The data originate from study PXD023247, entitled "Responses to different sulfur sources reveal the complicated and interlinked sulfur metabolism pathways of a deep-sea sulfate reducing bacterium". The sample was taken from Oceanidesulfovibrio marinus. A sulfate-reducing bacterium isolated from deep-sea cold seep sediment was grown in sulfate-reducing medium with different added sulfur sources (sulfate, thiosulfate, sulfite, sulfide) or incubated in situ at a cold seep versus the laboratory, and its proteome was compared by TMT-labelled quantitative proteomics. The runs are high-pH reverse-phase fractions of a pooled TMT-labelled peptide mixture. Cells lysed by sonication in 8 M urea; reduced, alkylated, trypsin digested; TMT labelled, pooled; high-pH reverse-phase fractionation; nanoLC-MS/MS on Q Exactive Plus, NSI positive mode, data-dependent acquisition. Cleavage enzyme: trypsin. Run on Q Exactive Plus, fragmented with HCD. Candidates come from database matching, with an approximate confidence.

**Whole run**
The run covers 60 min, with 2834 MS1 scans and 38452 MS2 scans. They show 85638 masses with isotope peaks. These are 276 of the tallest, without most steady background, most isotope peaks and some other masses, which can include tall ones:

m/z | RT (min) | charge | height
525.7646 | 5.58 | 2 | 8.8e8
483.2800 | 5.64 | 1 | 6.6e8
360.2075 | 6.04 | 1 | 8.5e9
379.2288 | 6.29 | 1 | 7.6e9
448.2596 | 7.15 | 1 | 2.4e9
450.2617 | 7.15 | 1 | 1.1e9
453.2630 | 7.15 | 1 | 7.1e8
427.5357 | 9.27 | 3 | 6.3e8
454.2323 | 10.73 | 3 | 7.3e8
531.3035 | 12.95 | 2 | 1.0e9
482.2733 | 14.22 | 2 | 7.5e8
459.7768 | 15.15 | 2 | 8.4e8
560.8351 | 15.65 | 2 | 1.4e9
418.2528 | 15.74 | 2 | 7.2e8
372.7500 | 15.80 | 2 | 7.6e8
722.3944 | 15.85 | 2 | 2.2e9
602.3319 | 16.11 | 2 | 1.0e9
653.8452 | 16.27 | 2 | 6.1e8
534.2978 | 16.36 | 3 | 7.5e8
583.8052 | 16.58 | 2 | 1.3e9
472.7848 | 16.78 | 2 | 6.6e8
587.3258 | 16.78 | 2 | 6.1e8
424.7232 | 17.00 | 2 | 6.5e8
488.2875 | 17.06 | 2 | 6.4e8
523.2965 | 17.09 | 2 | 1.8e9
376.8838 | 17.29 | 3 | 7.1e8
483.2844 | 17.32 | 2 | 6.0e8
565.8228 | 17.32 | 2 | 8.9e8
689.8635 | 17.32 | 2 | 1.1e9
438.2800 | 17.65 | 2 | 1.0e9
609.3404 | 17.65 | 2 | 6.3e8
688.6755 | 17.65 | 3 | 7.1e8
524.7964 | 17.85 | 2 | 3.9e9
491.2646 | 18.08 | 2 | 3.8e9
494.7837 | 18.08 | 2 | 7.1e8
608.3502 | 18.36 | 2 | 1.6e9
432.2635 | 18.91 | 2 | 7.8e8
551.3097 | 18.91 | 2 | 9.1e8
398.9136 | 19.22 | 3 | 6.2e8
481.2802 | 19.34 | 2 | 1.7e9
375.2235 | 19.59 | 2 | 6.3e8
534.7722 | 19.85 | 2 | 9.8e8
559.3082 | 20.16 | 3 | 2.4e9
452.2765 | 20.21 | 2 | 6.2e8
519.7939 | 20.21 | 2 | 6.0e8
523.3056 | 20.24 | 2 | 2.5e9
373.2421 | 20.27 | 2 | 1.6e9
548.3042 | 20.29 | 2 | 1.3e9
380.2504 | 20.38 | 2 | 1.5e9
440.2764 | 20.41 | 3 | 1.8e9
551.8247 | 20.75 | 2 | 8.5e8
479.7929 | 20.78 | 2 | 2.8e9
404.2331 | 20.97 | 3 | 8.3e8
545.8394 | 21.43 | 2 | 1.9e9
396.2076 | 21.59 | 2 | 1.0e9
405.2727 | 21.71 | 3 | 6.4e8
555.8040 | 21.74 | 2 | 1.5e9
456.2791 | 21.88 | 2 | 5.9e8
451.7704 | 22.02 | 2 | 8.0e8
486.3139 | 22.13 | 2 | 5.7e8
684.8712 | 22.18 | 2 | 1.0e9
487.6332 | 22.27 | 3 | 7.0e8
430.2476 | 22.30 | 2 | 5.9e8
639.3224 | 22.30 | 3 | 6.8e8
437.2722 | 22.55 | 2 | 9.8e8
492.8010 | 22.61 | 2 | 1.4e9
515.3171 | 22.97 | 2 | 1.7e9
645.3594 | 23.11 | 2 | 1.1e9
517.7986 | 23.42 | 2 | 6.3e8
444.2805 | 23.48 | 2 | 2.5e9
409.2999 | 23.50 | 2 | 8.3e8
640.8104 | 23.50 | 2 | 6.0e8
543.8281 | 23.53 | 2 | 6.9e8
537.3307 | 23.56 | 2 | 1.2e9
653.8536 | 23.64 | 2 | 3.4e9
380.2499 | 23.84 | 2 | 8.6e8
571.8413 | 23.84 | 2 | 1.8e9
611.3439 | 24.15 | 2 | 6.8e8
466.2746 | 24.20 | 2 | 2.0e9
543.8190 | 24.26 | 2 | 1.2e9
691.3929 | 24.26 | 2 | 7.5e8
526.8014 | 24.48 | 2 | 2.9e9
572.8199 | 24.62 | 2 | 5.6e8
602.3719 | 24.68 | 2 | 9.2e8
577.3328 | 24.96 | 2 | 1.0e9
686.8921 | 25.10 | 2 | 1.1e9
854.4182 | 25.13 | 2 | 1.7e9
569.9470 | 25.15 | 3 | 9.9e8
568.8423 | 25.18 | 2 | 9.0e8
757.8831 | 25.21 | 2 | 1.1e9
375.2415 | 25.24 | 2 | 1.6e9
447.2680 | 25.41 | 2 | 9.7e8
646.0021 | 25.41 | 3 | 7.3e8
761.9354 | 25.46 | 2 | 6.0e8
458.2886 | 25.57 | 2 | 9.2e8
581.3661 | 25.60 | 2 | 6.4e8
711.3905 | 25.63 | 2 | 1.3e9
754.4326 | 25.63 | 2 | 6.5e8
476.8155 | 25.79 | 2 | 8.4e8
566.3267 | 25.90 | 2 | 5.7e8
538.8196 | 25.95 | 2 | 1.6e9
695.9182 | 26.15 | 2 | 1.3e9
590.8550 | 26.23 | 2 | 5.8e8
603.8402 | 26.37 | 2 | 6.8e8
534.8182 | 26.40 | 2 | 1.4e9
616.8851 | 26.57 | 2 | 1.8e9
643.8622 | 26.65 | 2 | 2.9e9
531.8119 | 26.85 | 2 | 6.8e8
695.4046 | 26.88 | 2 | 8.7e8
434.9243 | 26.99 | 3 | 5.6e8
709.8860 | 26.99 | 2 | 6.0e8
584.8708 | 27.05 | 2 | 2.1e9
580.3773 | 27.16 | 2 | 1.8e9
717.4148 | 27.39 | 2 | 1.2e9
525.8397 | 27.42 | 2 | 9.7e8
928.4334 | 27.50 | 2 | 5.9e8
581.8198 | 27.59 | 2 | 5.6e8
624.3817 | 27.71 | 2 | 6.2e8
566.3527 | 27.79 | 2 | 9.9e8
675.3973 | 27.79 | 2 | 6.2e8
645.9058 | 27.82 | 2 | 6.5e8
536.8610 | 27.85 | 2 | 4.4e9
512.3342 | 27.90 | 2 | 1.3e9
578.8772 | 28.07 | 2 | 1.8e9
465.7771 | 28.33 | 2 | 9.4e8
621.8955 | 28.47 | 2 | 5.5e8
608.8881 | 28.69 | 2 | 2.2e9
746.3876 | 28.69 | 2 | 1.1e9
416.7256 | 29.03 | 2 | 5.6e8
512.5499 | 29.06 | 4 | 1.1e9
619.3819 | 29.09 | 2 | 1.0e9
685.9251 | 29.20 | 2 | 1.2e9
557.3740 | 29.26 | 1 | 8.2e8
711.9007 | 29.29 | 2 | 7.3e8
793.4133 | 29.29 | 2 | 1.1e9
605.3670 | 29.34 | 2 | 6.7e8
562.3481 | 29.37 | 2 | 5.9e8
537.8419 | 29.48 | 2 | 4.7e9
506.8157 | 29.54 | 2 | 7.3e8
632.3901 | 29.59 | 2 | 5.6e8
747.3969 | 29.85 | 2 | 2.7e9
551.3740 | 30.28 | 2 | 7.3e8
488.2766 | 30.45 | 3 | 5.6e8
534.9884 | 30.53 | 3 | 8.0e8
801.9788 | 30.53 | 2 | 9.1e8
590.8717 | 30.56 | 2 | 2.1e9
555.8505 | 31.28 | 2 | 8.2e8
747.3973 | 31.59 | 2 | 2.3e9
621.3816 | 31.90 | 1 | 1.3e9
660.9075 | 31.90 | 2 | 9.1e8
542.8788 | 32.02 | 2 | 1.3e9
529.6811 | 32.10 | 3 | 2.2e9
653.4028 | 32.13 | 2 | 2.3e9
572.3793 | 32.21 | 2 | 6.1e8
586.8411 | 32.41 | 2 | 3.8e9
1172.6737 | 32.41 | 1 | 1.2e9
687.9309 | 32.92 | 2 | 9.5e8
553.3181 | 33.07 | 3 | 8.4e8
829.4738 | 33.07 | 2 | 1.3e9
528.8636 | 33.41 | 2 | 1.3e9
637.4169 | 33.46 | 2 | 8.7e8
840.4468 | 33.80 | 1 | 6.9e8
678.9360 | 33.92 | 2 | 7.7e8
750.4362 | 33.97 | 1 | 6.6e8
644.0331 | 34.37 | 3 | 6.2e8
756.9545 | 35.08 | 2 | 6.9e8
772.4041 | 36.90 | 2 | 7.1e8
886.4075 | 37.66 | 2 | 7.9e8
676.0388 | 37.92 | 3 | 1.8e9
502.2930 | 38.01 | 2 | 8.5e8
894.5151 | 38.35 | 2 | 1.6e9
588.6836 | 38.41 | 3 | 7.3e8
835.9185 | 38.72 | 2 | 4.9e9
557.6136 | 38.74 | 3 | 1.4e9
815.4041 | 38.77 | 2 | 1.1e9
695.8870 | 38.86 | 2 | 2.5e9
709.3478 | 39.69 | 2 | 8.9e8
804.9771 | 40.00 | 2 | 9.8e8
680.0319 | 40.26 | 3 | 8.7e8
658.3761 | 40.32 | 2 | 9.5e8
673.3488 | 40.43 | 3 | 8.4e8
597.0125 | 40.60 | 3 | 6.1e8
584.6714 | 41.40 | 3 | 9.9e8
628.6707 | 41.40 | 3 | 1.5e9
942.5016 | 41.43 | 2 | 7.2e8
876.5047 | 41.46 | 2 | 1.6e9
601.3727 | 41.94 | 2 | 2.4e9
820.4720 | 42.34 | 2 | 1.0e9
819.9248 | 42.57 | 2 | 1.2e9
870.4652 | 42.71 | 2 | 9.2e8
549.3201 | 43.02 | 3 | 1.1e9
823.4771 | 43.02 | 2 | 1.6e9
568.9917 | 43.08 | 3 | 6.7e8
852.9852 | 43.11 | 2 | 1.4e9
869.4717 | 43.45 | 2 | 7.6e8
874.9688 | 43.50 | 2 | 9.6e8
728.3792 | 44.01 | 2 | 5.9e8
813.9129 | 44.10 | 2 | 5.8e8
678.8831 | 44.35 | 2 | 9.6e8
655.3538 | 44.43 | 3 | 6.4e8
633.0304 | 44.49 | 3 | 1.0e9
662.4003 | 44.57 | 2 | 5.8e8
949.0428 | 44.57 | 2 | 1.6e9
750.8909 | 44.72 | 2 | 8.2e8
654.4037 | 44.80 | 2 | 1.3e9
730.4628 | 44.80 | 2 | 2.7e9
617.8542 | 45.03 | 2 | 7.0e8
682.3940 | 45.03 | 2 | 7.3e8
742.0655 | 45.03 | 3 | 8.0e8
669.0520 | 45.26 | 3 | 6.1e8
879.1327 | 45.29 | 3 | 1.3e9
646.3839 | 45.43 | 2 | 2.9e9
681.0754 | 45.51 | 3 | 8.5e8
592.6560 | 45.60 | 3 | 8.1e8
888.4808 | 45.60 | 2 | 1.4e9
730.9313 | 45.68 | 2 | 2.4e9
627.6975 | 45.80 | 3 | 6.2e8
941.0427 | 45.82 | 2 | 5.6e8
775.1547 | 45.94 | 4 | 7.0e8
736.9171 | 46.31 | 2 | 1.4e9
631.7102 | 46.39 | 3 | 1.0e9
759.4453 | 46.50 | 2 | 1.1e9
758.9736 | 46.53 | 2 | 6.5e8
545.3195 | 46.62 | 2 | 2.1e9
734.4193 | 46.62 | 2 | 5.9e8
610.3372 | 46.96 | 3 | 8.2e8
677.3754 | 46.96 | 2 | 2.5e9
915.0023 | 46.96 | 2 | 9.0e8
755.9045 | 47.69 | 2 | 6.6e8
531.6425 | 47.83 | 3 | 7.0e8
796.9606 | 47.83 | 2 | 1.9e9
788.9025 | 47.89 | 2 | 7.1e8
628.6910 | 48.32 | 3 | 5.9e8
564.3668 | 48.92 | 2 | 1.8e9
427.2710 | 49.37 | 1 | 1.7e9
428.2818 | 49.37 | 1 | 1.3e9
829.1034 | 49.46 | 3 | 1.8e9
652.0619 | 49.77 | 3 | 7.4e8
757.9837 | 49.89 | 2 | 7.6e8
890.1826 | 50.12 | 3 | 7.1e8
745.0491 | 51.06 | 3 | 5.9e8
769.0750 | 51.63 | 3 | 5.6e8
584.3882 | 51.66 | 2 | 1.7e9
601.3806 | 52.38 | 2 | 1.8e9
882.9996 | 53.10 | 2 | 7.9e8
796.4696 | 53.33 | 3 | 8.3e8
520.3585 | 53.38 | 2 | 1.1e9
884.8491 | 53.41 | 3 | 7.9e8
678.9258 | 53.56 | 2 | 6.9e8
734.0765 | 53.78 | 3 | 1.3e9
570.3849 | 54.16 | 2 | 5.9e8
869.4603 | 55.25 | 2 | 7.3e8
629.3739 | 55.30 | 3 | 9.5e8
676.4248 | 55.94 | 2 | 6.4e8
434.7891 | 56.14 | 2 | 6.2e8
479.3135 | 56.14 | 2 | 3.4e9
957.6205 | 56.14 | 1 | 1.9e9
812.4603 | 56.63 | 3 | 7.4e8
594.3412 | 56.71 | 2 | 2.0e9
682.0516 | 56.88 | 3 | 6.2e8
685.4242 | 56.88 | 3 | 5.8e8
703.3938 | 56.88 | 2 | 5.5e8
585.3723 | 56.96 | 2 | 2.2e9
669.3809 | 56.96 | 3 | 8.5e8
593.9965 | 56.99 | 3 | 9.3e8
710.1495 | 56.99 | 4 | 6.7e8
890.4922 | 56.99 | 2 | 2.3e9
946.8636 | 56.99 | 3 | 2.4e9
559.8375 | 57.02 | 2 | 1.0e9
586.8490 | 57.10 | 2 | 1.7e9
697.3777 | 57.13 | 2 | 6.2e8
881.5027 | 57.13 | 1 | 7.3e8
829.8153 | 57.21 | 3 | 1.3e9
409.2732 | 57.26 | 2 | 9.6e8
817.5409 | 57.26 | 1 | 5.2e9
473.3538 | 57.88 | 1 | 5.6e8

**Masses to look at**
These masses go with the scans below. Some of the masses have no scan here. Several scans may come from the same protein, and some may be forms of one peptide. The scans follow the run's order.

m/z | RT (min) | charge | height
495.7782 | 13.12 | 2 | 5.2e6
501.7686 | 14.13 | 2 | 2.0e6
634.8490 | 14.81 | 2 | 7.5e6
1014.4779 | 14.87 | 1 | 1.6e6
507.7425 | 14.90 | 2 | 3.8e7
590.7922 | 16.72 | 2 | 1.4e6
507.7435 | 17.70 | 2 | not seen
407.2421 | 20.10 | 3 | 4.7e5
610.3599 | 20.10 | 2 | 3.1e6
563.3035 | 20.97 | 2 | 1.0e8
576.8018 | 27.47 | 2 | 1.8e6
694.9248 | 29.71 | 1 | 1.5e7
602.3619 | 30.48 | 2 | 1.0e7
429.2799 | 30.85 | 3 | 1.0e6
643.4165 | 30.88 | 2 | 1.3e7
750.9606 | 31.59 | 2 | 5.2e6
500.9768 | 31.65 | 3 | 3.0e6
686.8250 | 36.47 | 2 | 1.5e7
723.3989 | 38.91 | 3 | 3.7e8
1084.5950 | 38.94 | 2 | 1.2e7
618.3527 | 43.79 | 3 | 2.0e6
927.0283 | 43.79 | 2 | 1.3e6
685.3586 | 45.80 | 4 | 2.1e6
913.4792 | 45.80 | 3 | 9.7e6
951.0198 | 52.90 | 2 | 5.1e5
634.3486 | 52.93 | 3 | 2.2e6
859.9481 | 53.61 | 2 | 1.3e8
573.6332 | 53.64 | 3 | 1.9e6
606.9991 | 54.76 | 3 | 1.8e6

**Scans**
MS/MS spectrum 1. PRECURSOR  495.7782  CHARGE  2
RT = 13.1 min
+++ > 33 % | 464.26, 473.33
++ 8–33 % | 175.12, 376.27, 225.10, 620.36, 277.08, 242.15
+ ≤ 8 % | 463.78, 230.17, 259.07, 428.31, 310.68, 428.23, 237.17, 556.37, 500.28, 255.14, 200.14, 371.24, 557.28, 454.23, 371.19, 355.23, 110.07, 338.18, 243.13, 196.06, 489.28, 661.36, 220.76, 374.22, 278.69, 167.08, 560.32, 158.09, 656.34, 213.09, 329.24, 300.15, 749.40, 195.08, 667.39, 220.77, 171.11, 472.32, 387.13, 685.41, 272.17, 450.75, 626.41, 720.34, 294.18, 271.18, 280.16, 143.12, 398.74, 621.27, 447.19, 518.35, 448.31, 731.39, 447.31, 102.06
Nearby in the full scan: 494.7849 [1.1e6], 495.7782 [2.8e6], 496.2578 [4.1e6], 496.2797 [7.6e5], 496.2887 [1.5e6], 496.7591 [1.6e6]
Annotated peaks:
376.27,y1
473.33,y2
620.36,y3
749.40,y4
242.15,b3
371.19,b4
556.37,y3-CH4SO
685.41,y4-CH4SO
731.39,y4-H2O
454.23,b5-CH4SO
300.15,int. GLE
447.19,int. GLEM(ox)
102.06,immonium E
230.17,cleaved tag
ID: AGLEM(ox)PK(tmt) (secure)

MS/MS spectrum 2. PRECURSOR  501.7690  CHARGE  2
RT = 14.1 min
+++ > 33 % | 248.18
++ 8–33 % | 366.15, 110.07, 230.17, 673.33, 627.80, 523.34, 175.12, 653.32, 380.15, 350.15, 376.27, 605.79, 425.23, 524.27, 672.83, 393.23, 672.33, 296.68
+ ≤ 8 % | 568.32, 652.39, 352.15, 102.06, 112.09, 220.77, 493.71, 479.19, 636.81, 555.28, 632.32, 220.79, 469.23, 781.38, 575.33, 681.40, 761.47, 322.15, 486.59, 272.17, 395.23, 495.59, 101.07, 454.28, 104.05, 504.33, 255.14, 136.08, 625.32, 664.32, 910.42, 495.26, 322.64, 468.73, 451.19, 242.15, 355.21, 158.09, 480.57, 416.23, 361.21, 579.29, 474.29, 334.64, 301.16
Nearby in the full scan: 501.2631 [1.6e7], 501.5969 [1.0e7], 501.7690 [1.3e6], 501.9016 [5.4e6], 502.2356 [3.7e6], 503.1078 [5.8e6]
Annotated peaks: no ion series assigned
ID: no peptide assigned

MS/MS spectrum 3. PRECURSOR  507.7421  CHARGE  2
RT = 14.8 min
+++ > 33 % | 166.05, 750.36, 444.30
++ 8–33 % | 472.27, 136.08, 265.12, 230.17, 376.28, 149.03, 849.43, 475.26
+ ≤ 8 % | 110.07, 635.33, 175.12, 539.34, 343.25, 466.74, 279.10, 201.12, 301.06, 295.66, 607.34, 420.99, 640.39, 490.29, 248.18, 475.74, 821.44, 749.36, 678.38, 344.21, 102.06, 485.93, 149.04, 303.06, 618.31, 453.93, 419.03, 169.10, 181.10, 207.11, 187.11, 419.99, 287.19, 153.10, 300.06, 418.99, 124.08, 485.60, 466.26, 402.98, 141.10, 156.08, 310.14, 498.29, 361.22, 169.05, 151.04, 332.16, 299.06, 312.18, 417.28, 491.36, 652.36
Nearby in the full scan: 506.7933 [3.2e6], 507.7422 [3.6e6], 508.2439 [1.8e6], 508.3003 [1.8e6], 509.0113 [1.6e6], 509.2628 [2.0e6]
Annotated peaks:
166.05,y1
265.12,y2
287.19,b1
344.21,b2
472.27,b3
635.33,b4
750.36,b5
849.43,b6
102.06,y1-CH4SO
201.12,y2-CH4SO
618.31,b4-NH3
607.34,a4
821.44,a6
475.74,parent-CH4SO++
279.10,int. YD
136.08,immonium Y
230.17,cleaved tag
ID: (tmt)-GGQYDVM(ox) (secure)

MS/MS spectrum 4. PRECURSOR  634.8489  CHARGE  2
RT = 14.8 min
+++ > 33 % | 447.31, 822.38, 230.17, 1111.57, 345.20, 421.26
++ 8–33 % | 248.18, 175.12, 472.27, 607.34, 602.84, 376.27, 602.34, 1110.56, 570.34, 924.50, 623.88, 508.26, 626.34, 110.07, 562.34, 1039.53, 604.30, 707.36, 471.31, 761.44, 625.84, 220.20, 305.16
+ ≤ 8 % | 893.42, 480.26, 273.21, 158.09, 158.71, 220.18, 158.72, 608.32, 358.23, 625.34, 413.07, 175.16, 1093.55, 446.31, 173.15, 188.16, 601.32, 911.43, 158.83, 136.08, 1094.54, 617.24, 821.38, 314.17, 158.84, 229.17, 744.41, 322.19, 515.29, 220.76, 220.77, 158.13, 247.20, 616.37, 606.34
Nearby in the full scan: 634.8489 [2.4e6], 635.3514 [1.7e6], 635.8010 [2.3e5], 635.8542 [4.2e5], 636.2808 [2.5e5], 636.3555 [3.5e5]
Annotated peaks:
376.27,y1
447.31,y2
562.34,y3
761.44,y5
924.50,y6
345.20,b1
508.26,b2
707.36,b4
822.38,b5
893.42,b6
744.41,y5-NH3
480.26,a2
608.32,a3
625.84,parent-H2O++
626.34,parent-NH3++
136.08,immonium Y
230.17,cleaved tag
ID: (tmt)-DYQADAK(tmt) (secure)

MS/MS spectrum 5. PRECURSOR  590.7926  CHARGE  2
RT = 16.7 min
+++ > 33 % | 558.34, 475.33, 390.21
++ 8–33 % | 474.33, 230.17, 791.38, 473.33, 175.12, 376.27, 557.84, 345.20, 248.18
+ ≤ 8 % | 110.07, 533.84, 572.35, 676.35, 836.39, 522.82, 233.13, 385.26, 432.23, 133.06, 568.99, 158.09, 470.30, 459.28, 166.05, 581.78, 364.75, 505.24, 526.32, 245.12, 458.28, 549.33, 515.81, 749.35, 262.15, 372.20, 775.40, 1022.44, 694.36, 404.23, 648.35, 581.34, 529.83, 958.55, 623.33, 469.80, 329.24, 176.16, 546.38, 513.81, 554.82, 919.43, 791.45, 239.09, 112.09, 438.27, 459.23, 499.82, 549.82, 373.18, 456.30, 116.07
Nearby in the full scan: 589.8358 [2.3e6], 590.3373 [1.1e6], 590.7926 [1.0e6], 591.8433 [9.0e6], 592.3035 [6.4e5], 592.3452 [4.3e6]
Annotated peaks: no ion series assigned
ID: unidentified

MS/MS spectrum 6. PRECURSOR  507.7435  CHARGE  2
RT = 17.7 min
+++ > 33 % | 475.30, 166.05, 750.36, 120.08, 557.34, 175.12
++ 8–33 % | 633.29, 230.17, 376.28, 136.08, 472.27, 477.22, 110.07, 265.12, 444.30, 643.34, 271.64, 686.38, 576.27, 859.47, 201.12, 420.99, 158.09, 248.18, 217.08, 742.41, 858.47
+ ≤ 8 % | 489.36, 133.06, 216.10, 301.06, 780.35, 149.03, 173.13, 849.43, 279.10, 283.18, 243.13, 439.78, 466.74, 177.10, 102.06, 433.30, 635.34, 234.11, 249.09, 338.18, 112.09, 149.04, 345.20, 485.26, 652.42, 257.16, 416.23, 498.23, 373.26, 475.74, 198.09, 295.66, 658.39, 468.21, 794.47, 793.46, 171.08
The same precursor as scan 3, but 3 min later. The peaks in common include scan 3's b3, b4, b5, b6, y1 and y2.
Annotated peaks:
166.05,y1
265.12,y2
472.27,b3
635.34,b4
750.36,b5
849.43,b6
102.06,y1-CH4SO
201.12,y2-CH4SO
475.74,parent-CH4SO++
136.08,immonium Y
230.17,cleaved tag
ID: (tmt)-GGQYDVM(ox) (probable)

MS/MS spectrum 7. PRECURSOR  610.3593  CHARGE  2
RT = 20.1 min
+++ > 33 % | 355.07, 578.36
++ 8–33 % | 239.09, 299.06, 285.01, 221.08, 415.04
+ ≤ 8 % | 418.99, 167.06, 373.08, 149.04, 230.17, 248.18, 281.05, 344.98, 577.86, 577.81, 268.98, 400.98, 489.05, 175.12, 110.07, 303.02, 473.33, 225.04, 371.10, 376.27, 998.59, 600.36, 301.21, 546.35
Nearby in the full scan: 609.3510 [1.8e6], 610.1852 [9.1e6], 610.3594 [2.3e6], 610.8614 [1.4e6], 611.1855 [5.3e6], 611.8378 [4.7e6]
Relative to scan 1, the neutral mass is about 229.16 Da heavier. Shared peaks include scan 1's y1 and y2. Moved by the same mass: scan 1's b4 to 600.36.
Annotated peaks:
376.27,y1
473.33,y2
301.21,b1
600.36,b4
578.36,parent-CH4SO++
230.17,cleaved tag
ID: (tmt)-AGLEM(ox)PK(tmt) (probable)

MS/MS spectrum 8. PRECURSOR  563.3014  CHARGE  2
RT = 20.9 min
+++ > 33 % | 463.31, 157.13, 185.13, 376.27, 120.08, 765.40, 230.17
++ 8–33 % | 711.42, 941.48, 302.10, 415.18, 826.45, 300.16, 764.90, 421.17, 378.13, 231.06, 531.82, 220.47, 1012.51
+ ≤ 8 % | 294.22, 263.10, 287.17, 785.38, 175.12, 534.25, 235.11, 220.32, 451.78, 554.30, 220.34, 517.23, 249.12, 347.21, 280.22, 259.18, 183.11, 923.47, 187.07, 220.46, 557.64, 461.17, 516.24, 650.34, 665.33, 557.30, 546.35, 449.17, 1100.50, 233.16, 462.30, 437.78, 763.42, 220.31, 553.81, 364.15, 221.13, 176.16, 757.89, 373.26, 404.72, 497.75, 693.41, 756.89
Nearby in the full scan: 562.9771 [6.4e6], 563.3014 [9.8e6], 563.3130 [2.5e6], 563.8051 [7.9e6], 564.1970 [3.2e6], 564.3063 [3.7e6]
Annotated peaks:
376.27,y1
463.31,y2
711.42,y4
826.45,y5
941.48,y6
1012.51,y7
185.13,b2
300.16,b3
415.18,b4
546.35,y3-H2O
693.41,y4-H2O
347.21,y4-H2O++
404.72,y5-H2O++
923.47,y6-H2O
497.75,y7-H2O++
157.13,a2
554.30,parent-H2O++
187.07,int. AD
221.13,int. FT-CO
231.06,int. DD
235.11,int. DF-CO
249.12,int. FT
263.10,int. DF
302.10,int. ADD
364.15,int. DFT
378.13,int. DDF
449.17,int. ADDF
120.08,immonium F
230.17,cleaved tag
ID: LADDFTSK(tmt) (secure)

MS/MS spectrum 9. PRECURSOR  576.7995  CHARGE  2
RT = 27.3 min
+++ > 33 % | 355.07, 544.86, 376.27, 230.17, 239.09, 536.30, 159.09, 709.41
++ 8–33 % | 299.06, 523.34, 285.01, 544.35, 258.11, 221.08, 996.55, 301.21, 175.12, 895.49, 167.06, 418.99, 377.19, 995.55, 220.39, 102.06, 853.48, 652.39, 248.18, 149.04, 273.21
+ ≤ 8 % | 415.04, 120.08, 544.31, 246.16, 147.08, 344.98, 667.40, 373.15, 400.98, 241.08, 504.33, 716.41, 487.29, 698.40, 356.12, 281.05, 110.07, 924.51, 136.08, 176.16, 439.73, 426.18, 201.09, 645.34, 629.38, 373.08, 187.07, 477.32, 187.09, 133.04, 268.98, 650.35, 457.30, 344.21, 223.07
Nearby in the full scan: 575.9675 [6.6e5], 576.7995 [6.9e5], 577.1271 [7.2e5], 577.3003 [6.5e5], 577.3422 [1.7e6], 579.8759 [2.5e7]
Annotated peaks: no ion series assigned
ID: unidentified

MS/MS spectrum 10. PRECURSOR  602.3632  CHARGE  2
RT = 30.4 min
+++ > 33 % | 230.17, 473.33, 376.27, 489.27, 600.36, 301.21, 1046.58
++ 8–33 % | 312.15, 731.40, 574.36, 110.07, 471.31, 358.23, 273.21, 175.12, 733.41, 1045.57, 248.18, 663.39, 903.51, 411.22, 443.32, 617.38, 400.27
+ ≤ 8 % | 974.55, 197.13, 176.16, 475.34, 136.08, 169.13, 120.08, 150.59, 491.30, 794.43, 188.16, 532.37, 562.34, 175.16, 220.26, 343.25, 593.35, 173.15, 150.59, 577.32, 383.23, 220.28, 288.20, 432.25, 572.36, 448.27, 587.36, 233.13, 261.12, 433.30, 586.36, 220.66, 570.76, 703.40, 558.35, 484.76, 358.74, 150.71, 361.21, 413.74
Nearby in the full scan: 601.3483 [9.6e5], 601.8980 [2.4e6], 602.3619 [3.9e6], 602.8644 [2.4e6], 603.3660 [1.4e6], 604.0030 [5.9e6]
Relative to scan 7, the neutral mass is about 15.99 Da lighter. Recurring here: that scan's b1, b4, y1 and y2.
Annotated peaks:
376.27,y1
473.33,y2
733.41,y4
903.51,y6
301.21,b1
358.23,b2
471.31,b3
600.36,b4
731.40,b5
586.36,y3-H2O
273.21,a1
443.32,a3
572.36,a4
703.40,a5
593.35,parent-H2O++
230.17,cleaved tag
ID: (tmt)-AGLEMPK(tmt) (secure)

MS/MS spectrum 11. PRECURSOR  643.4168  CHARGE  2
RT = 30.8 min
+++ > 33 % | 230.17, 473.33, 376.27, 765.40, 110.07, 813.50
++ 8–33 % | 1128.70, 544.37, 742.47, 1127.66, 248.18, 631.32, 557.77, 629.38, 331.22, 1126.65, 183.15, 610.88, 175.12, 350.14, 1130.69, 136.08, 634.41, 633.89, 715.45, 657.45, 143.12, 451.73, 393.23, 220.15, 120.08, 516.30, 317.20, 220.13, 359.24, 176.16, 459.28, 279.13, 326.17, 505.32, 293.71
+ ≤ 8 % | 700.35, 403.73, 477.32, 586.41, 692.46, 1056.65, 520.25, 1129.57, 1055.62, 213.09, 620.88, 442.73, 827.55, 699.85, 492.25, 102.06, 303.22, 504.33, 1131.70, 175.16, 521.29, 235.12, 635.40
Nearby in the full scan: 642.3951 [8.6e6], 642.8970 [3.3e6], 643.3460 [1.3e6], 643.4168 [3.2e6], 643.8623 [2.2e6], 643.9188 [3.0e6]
Annotated peaks:
376.27,y1
473.33,y2
544.37,y3
657.45,y4
827.55,y6
331.22,b1
459.28,b2
516.30,b3
629.38,b4
742.47,b5
813.50,b6
303.22,a1
634.41,parent-H2O++
230.17,cleaved tag
ID: (tmt)-TQGLLAPK(tmt) (secure)

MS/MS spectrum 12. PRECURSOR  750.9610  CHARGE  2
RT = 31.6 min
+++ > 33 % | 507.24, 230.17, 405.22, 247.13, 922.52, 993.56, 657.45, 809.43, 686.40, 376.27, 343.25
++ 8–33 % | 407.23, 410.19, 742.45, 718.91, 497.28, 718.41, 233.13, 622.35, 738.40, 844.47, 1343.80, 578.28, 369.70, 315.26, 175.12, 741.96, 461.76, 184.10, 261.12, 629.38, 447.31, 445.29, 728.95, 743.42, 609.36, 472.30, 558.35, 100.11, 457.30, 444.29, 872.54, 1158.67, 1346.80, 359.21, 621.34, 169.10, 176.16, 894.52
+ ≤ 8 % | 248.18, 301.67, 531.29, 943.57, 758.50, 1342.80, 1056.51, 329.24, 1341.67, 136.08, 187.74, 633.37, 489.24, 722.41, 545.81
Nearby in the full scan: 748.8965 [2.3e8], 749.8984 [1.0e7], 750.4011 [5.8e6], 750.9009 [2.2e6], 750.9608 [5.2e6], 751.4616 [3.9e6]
Annotated peaks:
376.27,y1
447.31,y2
657.45,y4
758.50,y5
872.54,y6
943.57,y7
472.30,y7++
1158.67,y9
343.25,b1
457.30,b2
558.35,b3
629.38,b4
743.42,b5
844.47,b6
315.26,a1
741.96,parent-H2O++
742.45,parent-NH3++
230.17,cleaved tag
ID: (tmt)-LNTANTPLAK(tmt) (secure)

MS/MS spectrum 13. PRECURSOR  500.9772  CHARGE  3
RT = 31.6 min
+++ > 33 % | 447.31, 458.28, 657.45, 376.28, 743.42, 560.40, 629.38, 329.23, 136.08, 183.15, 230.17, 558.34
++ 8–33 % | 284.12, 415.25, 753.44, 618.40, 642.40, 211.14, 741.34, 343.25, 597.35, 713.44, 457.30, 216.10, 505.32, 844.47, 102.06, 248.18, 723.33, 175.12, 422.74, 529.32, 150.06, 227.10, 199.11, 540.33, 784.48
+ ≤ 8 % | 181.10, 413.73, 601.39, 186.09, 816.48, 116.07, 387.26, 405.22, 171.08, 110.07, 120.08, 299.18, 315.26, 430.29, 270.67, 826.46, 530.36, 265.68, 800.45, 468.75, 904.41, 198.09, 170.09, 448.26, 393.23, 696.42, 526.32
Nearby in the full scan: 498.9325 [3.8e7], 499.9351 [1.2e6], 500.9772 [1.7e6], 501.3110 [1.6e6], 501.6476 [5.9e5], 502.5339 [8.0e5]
Same neutral mass as scan 12, in a different charge state and at about the same time. Recurring here: scan 12's b2, b3, b4, b5, b6, y1, y2 and y4.
Annotated peaks:
376.28,y1
447.31,y2
560.40,y3
657.45,y4
329.23,y4++
343.25,b1
457.30,b2
558.34,b3
629.38,b4
743.42,b5
844.47,b6
430.29,y2-NH3
540.33,b3-H2O
826.46,b6-H2O
315.26,a1
601.39,a4
816.48,a6
181.10,int. TP-H2O
183.15,int. PL-CO
186.09,int. AN
198.09,int. NT-H2O
199.11,int. TP
211.14,int. PL
216.10,int. NT
230.17,cleaved tag
ID: (tmt)-LNTANTPLAK(tmt) (secure)

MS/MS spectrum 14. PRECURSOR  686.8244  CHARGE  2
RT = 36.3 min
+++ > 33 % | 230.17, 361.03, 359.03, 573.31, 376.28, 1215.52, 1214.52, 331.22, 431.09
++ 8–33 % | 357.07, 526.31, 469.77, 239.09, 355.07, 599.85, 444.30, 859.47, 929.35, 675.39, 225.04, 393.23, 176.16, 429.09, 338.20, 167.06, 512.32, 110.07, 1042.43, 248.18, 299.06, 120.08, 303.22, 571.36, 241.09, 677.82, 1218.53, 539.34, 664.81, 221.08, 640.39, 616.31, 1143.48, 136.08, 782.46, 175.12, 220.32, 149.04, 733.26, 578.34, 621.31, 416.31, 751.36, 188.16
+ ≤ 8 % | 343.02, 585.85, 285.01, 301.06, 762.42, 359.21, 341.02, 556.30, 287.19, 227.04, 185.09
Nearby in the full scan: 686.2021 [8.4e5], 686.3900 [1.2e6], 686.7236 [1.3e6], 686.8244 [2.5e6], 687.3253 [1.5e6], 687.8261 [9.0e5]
Annotated peaks: no ion series assigned
ID: not identified

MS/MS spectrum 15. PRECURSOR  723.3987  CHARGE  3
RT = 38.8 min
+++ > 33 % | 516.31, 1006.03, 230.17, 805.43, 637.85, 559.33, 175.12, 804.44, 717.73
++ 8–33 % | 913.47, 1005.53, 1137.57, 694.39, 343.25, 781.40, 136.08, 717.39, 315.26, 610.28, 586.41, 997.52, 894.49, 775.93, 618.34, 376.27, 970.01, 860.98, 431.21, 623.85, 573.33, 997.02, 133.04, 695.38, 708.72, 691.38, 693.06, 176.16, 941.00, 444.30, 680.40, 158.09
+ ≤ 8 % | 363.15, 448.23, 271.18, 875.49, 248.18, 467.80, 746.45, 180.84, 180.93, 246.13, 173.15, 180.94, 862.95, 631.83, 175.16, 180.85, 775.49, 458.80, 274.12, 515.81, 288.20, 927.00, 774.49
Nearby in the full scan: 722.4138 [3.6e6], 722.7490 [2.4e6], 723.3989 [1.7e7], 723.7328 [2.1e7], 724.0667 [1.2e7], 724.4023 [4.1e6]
Annotated peaks:
175.12,y1
288.20,y2
448.23,y3
618.34,y5
781.40,y6
894.49,y7
1137.57,y9
805.43,y11++
862.95,y12++
913.47,y13++
343.25,b1
444.30,b2
559.33,b3
458.80,b4++
516.31,b5++
573.33,b6++
637.85,b7++
694.39,b8++
775.93,b9++
804.44,b10++
860.98,b11++
941.00,b12++
158.09,y1-NH3
271.18,y2-NH3
431.21,y3-NH3
315.26,a1
717.39,parent-H2O+++
717.73,parent-NH3+++
246.13,int. IC(cam)-CO
274.12,int. IC(cam)
133.04,immonium C(cam)
136.08,immonium Y
230.17,cleaved tag
ID: (tmt)-ITDK(tmt)DNEIYGIC(cam)LR (secure)

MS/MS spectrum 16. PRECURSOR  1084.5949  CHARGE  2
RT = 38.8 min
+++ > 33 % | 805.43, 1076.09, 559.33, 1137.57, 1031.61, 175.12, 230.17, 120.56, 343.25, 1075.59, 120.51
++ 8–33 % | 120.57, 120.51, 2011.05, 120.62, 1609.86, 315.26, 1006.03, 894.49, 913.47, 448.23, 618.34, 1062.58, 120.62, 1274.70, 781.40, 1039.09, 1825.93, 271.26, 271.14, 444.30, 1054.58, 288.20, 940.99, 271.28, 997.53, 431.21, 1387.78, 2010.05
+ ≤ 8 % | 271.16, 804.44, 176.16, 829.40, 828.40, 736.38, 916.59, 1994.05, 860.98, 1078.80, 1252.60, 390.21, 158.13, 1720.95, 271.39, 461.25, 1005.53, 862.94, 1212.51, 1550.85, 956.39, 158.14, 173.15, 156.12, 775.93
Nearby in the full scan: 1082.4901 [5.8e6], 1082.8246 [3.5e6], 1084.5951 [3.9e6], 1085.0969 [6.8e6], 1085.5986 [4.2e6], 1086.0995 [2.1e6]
Same neutral mass as scan 15, at another charge and at about the same time. Recurring here: scan 15's y3, y5, y6, y7, y9, y11++, y12++ and y13++.
Annotated peaks:
175.12,y1
288.20,y2
448.23,y3
618.34,y5
781.40,y6
894.49,y7
1137.57,y9
1252.60,y10
1609.86,y11
805.43,y11++
862.94,y12++
1825.93,y13
913.47,y13++
343.25,b1
444.30,b2
559.33,b3
916.59,b4
1031.61,b5
1274.70,b7
1387.78,b8
1550.85,b9
775.93,b9++
804.44,b10++
1720.95,b11
860.98,b11++
940.99,b12++
1994.05,b13
997.53,b13++
431.21,y3-NH3
315.26,a1
1075.59,parent-H2O++
1076.09,parent-NH3++
230.17,cleaved tag
ID: (tmt)-ITDK(tmt)DNEIYGIC(cam)LR (secure)

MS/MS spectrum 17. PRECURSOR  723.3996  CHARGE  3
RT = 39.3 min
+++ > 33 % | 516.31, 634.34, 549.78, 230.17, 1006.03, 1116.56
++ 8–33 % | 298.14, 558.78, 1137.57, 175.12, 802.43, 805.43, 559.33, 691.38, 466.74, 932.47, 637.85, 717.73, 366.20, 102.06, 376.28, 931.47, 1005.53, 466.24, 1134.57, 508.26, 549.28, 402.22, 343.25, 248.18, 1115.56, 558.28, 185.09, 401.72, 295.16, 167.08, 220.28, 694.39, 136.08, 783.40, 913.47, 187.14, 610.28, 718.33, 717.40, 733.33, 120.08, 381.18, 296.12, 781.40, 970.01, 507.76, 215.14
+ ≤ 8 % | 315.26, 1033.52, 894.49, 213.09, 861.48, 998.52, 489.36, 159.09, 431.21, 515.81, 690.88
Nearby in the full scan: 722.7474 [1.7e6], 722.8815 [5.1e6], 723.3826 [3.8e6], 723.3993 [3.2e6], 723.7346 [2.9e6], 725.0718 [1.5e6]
Same neutral mass as scan 16, in a different charge state and at about the same time. The peaks in common include scan 16's b1, b3, y1, y6, y7, y9, y11++ and y13++.
Annotated peaks:
175.12,y1
781.40,y6
894.49,y7
1137.57,y9
805.43,y11++
913.47,y13++
343.25,b1
559.33,b3
516.31,b5++
637.85,b7++
694.39,b8++
431.21,y3-NH3
932.47,b12-NH3++
315.26,a1
717.40,parent-H2O+++
717.73,parent-NH3+++
102.06,immonium E
136.08,immonium Y
230.17,cleaved tag
ID: (tmt)-ITDK(tmt)DNEIYGIC(cam)LR (probable)

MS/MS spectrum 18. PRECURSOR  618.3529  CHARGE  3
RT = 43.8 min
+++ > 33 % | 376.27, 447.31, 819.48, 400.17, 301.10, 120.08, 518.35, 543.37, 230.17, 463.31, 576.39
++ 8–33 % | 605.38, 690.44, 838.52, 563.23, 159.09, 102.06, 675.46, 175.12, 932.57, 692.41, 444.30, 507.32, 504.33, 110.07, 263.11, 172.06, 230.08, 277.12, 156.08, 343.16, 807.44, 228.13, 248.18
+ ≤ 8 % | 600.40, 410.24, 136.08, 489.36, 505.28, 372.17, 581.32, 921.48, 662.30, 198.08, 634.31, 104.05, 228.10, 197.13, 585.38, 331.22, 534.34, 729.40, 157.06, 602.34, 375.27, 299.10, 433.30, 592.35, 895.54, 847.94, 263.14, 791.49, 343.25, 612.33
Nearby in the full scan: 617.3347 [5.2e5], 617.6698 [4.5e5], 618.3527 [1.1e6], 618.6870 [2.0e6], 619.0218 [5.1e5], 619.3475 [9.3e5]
Annotated peaks:
376.27,y1
447.31,y2
518.35,y3
605.38,y4
692.41,y5
807.44,y6
921.48,y7
331.22,b1
444.30,b2
543.37,b3
690.44,b4
819.48,b5
932.57,b6
791.49,a5
228.13,int. LN
230.08,int. ND
277.12,int. FE
343.16,int. LND
102.06,immonium E
120.08,immonium F
230.17,cleaved tag
ID: (tmt)-TIVFELNDSSAAK(tmt) (secure)

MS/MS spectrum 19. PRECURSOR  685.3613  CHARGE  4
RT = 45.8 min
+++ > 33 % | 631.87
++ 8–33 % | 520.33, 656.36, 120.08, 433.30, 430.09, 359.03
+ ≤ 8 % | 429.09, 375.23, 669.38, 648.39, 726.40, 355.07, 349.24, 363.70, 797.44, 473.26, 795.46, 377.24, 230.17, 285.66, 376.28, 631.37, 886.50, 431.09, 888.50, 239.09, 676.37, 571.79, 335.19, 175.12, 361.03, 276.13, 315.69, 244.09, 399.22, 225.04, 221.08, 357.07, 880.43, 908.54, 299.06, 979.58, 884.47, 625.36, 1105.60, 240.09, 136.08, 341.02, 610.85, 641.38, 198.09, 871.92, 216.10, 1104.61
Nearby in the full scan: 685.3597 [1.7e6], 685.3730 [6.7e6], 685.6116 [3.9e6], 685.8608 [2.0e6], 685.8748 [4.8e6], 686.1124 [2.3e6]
Annotated peaks:
376.28,y1
433.30,y2
520.33,y3
648.39,y4
795.46,y5
908.54,y6
979.58,y7
473.26,b3
669.38,b5
726.40,b6
797.44,b7
884.47,b8
631.37,y4-NH3
315.69,y4-H2O++
641.38,a5
198.09,int. GAS-H2O
216.10,int. GAS
120.08,immonium F
230.17,cleaved tag
ID: (tmt)-DAGPVGASSNGFNENLALFQSGK(tmt) (secure)

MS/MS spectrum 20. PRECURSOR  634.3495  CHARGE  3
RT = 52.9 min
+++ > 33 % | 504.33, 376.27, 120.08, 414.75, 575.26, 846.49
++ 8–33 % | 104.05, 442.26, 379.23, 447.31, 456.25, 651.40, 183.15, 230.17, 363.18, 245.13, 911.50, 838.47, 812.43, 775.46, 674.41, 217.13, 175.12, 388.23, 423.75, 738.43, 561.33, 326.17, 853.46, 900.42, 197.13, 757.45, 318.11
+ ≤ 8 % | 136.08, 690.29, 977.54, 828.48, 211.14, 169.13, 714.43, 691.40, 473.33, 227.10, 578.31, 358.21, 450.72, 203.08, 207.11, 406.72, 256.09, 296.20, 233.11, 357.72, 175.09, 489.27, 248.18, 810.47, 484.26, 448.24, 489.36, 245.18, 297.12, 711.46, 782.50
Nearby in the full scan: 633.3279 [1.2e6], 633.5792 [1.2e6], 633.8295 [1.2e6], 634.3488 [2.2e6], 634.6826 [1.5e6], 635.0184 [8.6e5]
Annotated peaks:
376.27,y1
447.31,y2
504.33,y3
651.40,y4
738.43,y5
853.46,y6
448.24,b2
561.33,b3
674.41,b4
775.46,b5
846.49,b6
977.54,b7
711.46,b5-CH4SO
757.45,b5-H2O
782.50,b6-CH4SO
828.48,b6-H2O
175.09,int. AM-CO
203.08,int. AM
318.11,int. MAD
104.05,immonium M
120.08,immonium F
230.17,cleaved tag
ID: (tmt)-M(ox)ALLTAMADSFGAK(tmt) (secure)

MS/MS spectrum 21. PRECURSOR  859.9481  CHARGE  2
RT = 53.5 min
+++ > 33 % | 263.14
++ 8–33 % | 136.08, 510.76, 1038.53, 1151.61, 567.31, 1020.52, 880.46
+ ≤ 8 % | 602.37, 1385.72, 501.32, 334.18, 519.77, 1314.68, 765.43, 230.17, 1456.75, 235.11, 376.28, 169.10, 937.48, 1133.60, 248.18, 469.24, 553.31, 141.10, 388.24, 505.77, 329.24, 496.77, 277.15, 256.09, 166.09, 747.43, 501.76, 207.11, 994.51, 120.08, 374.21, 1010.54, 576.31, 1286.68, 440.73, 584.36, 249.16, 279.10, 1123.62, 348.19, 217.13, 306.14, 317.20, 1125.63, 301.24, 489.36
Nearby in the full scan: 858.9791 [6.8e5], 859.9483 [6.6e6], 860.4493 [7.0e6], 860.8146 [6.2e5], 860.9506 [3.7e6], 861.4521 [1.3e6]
Annotated peaks:
166.09,y1
263.14,y2
334.18,y3
317.20,b1
388.24,b2
501.32,b3
602.37,b4
765.43,b5
880.46,b6
937.48,b7
1038.53,b8
1151.61,b9
1314.68,b10
1385.72,b11
1456.75,b12
584.36,b4-H2O
747.43,b5-H2O
1020.52,b8-H2O
1133.60,b9-H2O
1010.54,a8
1123.62,a9
1286.68,a10
141.10,int. AP-CO
169.10,int. AP
207.11,int. YA-CO
235.11,int. YA
249.16,int. LY-CO
277.15,int. LY
279.10,int. YD
306.14,int. YAA
348.19,int. LYA
120.08,immonium F
136.08,immonium Y
230.17,cleaved tag
ID: (tmt)-SALTYDGTLYAAPF (secure)

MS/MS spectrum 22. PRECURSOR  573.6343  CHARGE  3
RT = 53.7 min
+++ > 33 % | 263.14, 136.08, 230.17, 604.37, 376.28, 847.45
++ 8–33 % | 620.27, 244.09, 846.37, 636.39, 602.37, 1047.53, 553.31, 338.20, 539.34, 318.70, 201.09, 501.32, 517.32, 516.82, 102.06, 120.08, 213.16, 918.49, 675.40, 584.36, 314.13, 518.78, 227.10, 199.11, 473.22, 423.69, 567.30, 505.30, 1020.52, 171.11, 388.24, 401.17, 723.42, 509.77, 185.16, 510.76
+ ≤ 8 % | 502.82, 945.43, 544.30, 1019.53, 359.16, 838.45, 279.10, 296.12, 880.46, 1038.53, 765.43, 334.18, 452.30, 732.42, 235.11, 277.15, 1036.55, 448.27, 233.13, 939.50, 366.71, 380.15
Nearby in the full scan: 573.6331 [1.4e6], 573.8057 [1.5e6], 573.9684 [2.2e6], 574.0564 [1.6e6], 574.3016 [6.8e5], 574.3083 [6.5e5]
Same neutral mass as scan 21, at another charge and at about the same time. The peaks in common include scan 21's b2, b3, b4, b5, b6, b8, y2 and y3.
Annotated peaks:
263.14,y2
334.18,y3
388.24,b2
501.32,b3
602.37,b4
765.43,b5
880.46,b6
1038.53,b8
584.36,b4-H2O
1020.52,b8-H2O
380.15,int. TYD
120.08,immonium F
136.08,immonium Y
230.17,cleaved tag
ID: (tmt)-SALTYDGTLYAAPF (secure)

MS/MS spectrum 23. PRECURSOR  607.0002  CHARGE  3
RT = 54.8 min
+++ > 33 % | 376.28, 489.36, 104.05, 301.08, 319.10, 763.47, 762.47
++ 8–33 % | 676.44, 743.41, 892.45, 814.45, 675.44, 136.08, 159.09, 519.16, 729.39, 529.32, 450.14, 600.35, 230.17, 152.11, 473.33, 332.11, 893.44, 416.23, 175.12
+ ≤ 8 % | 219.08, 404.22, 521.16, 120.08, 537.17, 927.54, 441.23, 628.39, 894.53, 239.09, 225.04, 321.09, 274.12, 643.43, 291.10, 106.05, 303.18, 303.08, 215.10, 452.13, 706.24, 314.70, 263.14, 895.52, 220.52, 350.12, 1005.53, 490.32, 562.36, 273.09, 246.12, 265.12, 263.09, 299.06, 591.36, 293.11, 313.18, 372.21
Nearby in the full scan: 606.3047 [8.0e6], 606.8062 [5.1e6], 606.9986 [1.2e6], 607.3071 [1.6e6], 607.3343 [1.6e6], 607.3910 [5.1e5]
Annotated peaks: no ion series assigned
ID: unassigned

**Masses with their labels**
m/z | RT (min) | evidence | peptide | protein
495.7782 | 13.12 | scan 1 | AGLEM(ox)PK(tmt) | Sugar ABC transporter substrate-binding protein (A0ABX6NKW4)
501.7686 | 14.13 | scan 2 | unassigned | -
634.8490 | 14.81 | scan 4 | (tmt)-DYQADAK(tmt) | Tripartite tricarboxylate transporter substrate binding protein (A0A6P1ZAL9)
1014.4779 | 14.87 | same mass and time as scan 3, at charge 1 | (tmt)-GGQYDVM(ox) | Sugar ABC transporter substrate-binding protein (A0ABX6NKW4)
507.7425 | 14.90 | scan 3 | (tmt)-GGQYDVM(ox) | Sugar ABC transporter substrate-binding protein (A0ABX6NKW4)
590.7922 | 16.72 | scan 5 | unassigned | -
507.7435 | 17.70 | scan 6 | (tmt)-GGQYDVM(ox) | Sugar ABC transporter substrate-binding protein (A0ABX6NKW4)
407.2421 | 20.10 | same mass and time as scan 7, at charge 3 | (tmt)-AGLEM(ox)PK(tmt) | Sugar ABC transporter substrate-binding protein (A0ABX6NKW4)
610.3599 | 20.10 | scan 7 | (tmt)-AGLEM(ox)PK(tmt) | Sugar ABC transporter substrate-binding protein (A0ABX6NKW4)
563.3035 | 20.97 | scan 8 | LADDFTSK(tmt) | Sugar ABC transporter substrate-binding protein (A0ABX6NKW4)
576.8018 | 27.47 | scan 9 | unassigned | -
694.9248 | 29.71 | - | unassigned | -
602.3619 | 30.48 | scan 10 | (tmt)-AGLEMPK(tmt) | Sugar ABC transporter substrate-binding protein (A0ABX6NKW4)
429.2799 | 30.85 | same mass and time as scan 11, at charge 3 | (tmt)-TQGLLAPK(tmt) | Tripartite tricarboxylate transporter substrate binding protein (A0A6P1ZAL9)
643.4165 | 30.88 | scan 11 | (tmt)-TQGLLAPK(tmt) | Tripartite tricarboxylate transporter substrate binding protein (A0A6P1ZAL9)
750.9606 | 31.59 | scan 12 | (tmt)-LNTANTPLAK(tmt) | Cyclophilin-like domain-containing protein (A0A6P1ZD12)
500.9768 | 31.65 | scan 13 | (tmt)-LNTANTPLAK(tmt) | Cyclophilin-like domain-containing protein (A0A6P1ZD12)
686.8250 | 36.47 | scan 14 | unassigned | -
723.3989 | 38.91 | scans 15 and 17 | (tmt)-ITDK(tmt)DNEIYGIC(cam)LR | Sugar ABC transporter substrate-binding protein (A0ABX6NKW4)
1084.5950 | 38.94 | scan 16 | (tmt)-ITDK(tmt)DNEIYGIC(cam)LR | Sugar ABC transporter substrate-binding protein (A0ABX6NKW4)
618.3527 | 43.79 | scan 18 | (tmt)-TIVFELNDSSAAK(tmt) | Cyclophilin-like domain-containing protein (A0A6P1ZD12)
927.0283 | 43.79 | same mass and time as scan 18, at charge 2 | (tmt)-TIVFELNDSSAAK(tmt) | Cyclophilin-like domain-containing protein (A0A6P1ZD12)
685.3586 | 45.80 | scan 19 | (tmt)-DAGPVGASSNGFNENLALFQSGK(tmt) | Sugar ABC transporter substrate-binding protein (A0ABX6NKW4)
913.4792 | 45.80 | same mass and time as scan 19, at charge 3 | (tmt)-DAGPVGASSNGFNENLALFQSGK(tmt) | Sugar ABC transporter substrate-binding protein (A0ABX6NKW4)
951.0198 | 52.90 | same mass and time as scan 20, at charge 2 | (tmt)-M(ox)ALLTAMADSFGAK(tmt) | Sugar ABC transporter substrate-binding protein (A0ABX6NKW4)
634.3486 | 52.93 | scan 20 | (tmt)-M(ox)ALLTAMADSFGAK(tmt) | Sugar ABC transporter substrate-binding protein (A0ABX6NKW4)
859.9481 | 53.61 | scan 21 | (tmt)-SALTYDGTLYAAPF | Sugar ABC transporter substrate-binding protein (A0ABX6NKW4)
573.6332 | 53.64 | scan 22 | (tmt)-SALTYDGTLYAAPF | Sugar ABC transporter substrate-binding protein (A0ABX6NKW4)
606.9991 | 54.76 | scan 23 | unassigned | -

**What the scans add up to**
- Scans 1, 3, 6, 7, 8, 10, 15, 16, 17, 19, 20, 21 and 22: 7 peptides of Sugar ABC transporter substrate-binding protein (E8L03_11650, A0ABX6NKW4). These scans cover residues 31-38, 66-72, 109-122, 139-145, 159-172, 181-194 and 222-244 of its 426 residues.
- Scans 4 and 11: 2 peptides of Tripartite tricarboxylate transporter substrate binding protein (DQK91_20505, A0A6P1ZAL9). These scans cover residues 141-147 and 249-256 of its 318 residues.
- Scans 12, 13 and 18: 2 peptides of Cyclophilin-like domain-containing protein (DQK91_16420, A0A6P1ZD12). These scans cover residues 172-184 and 212-221 of its 278 residues.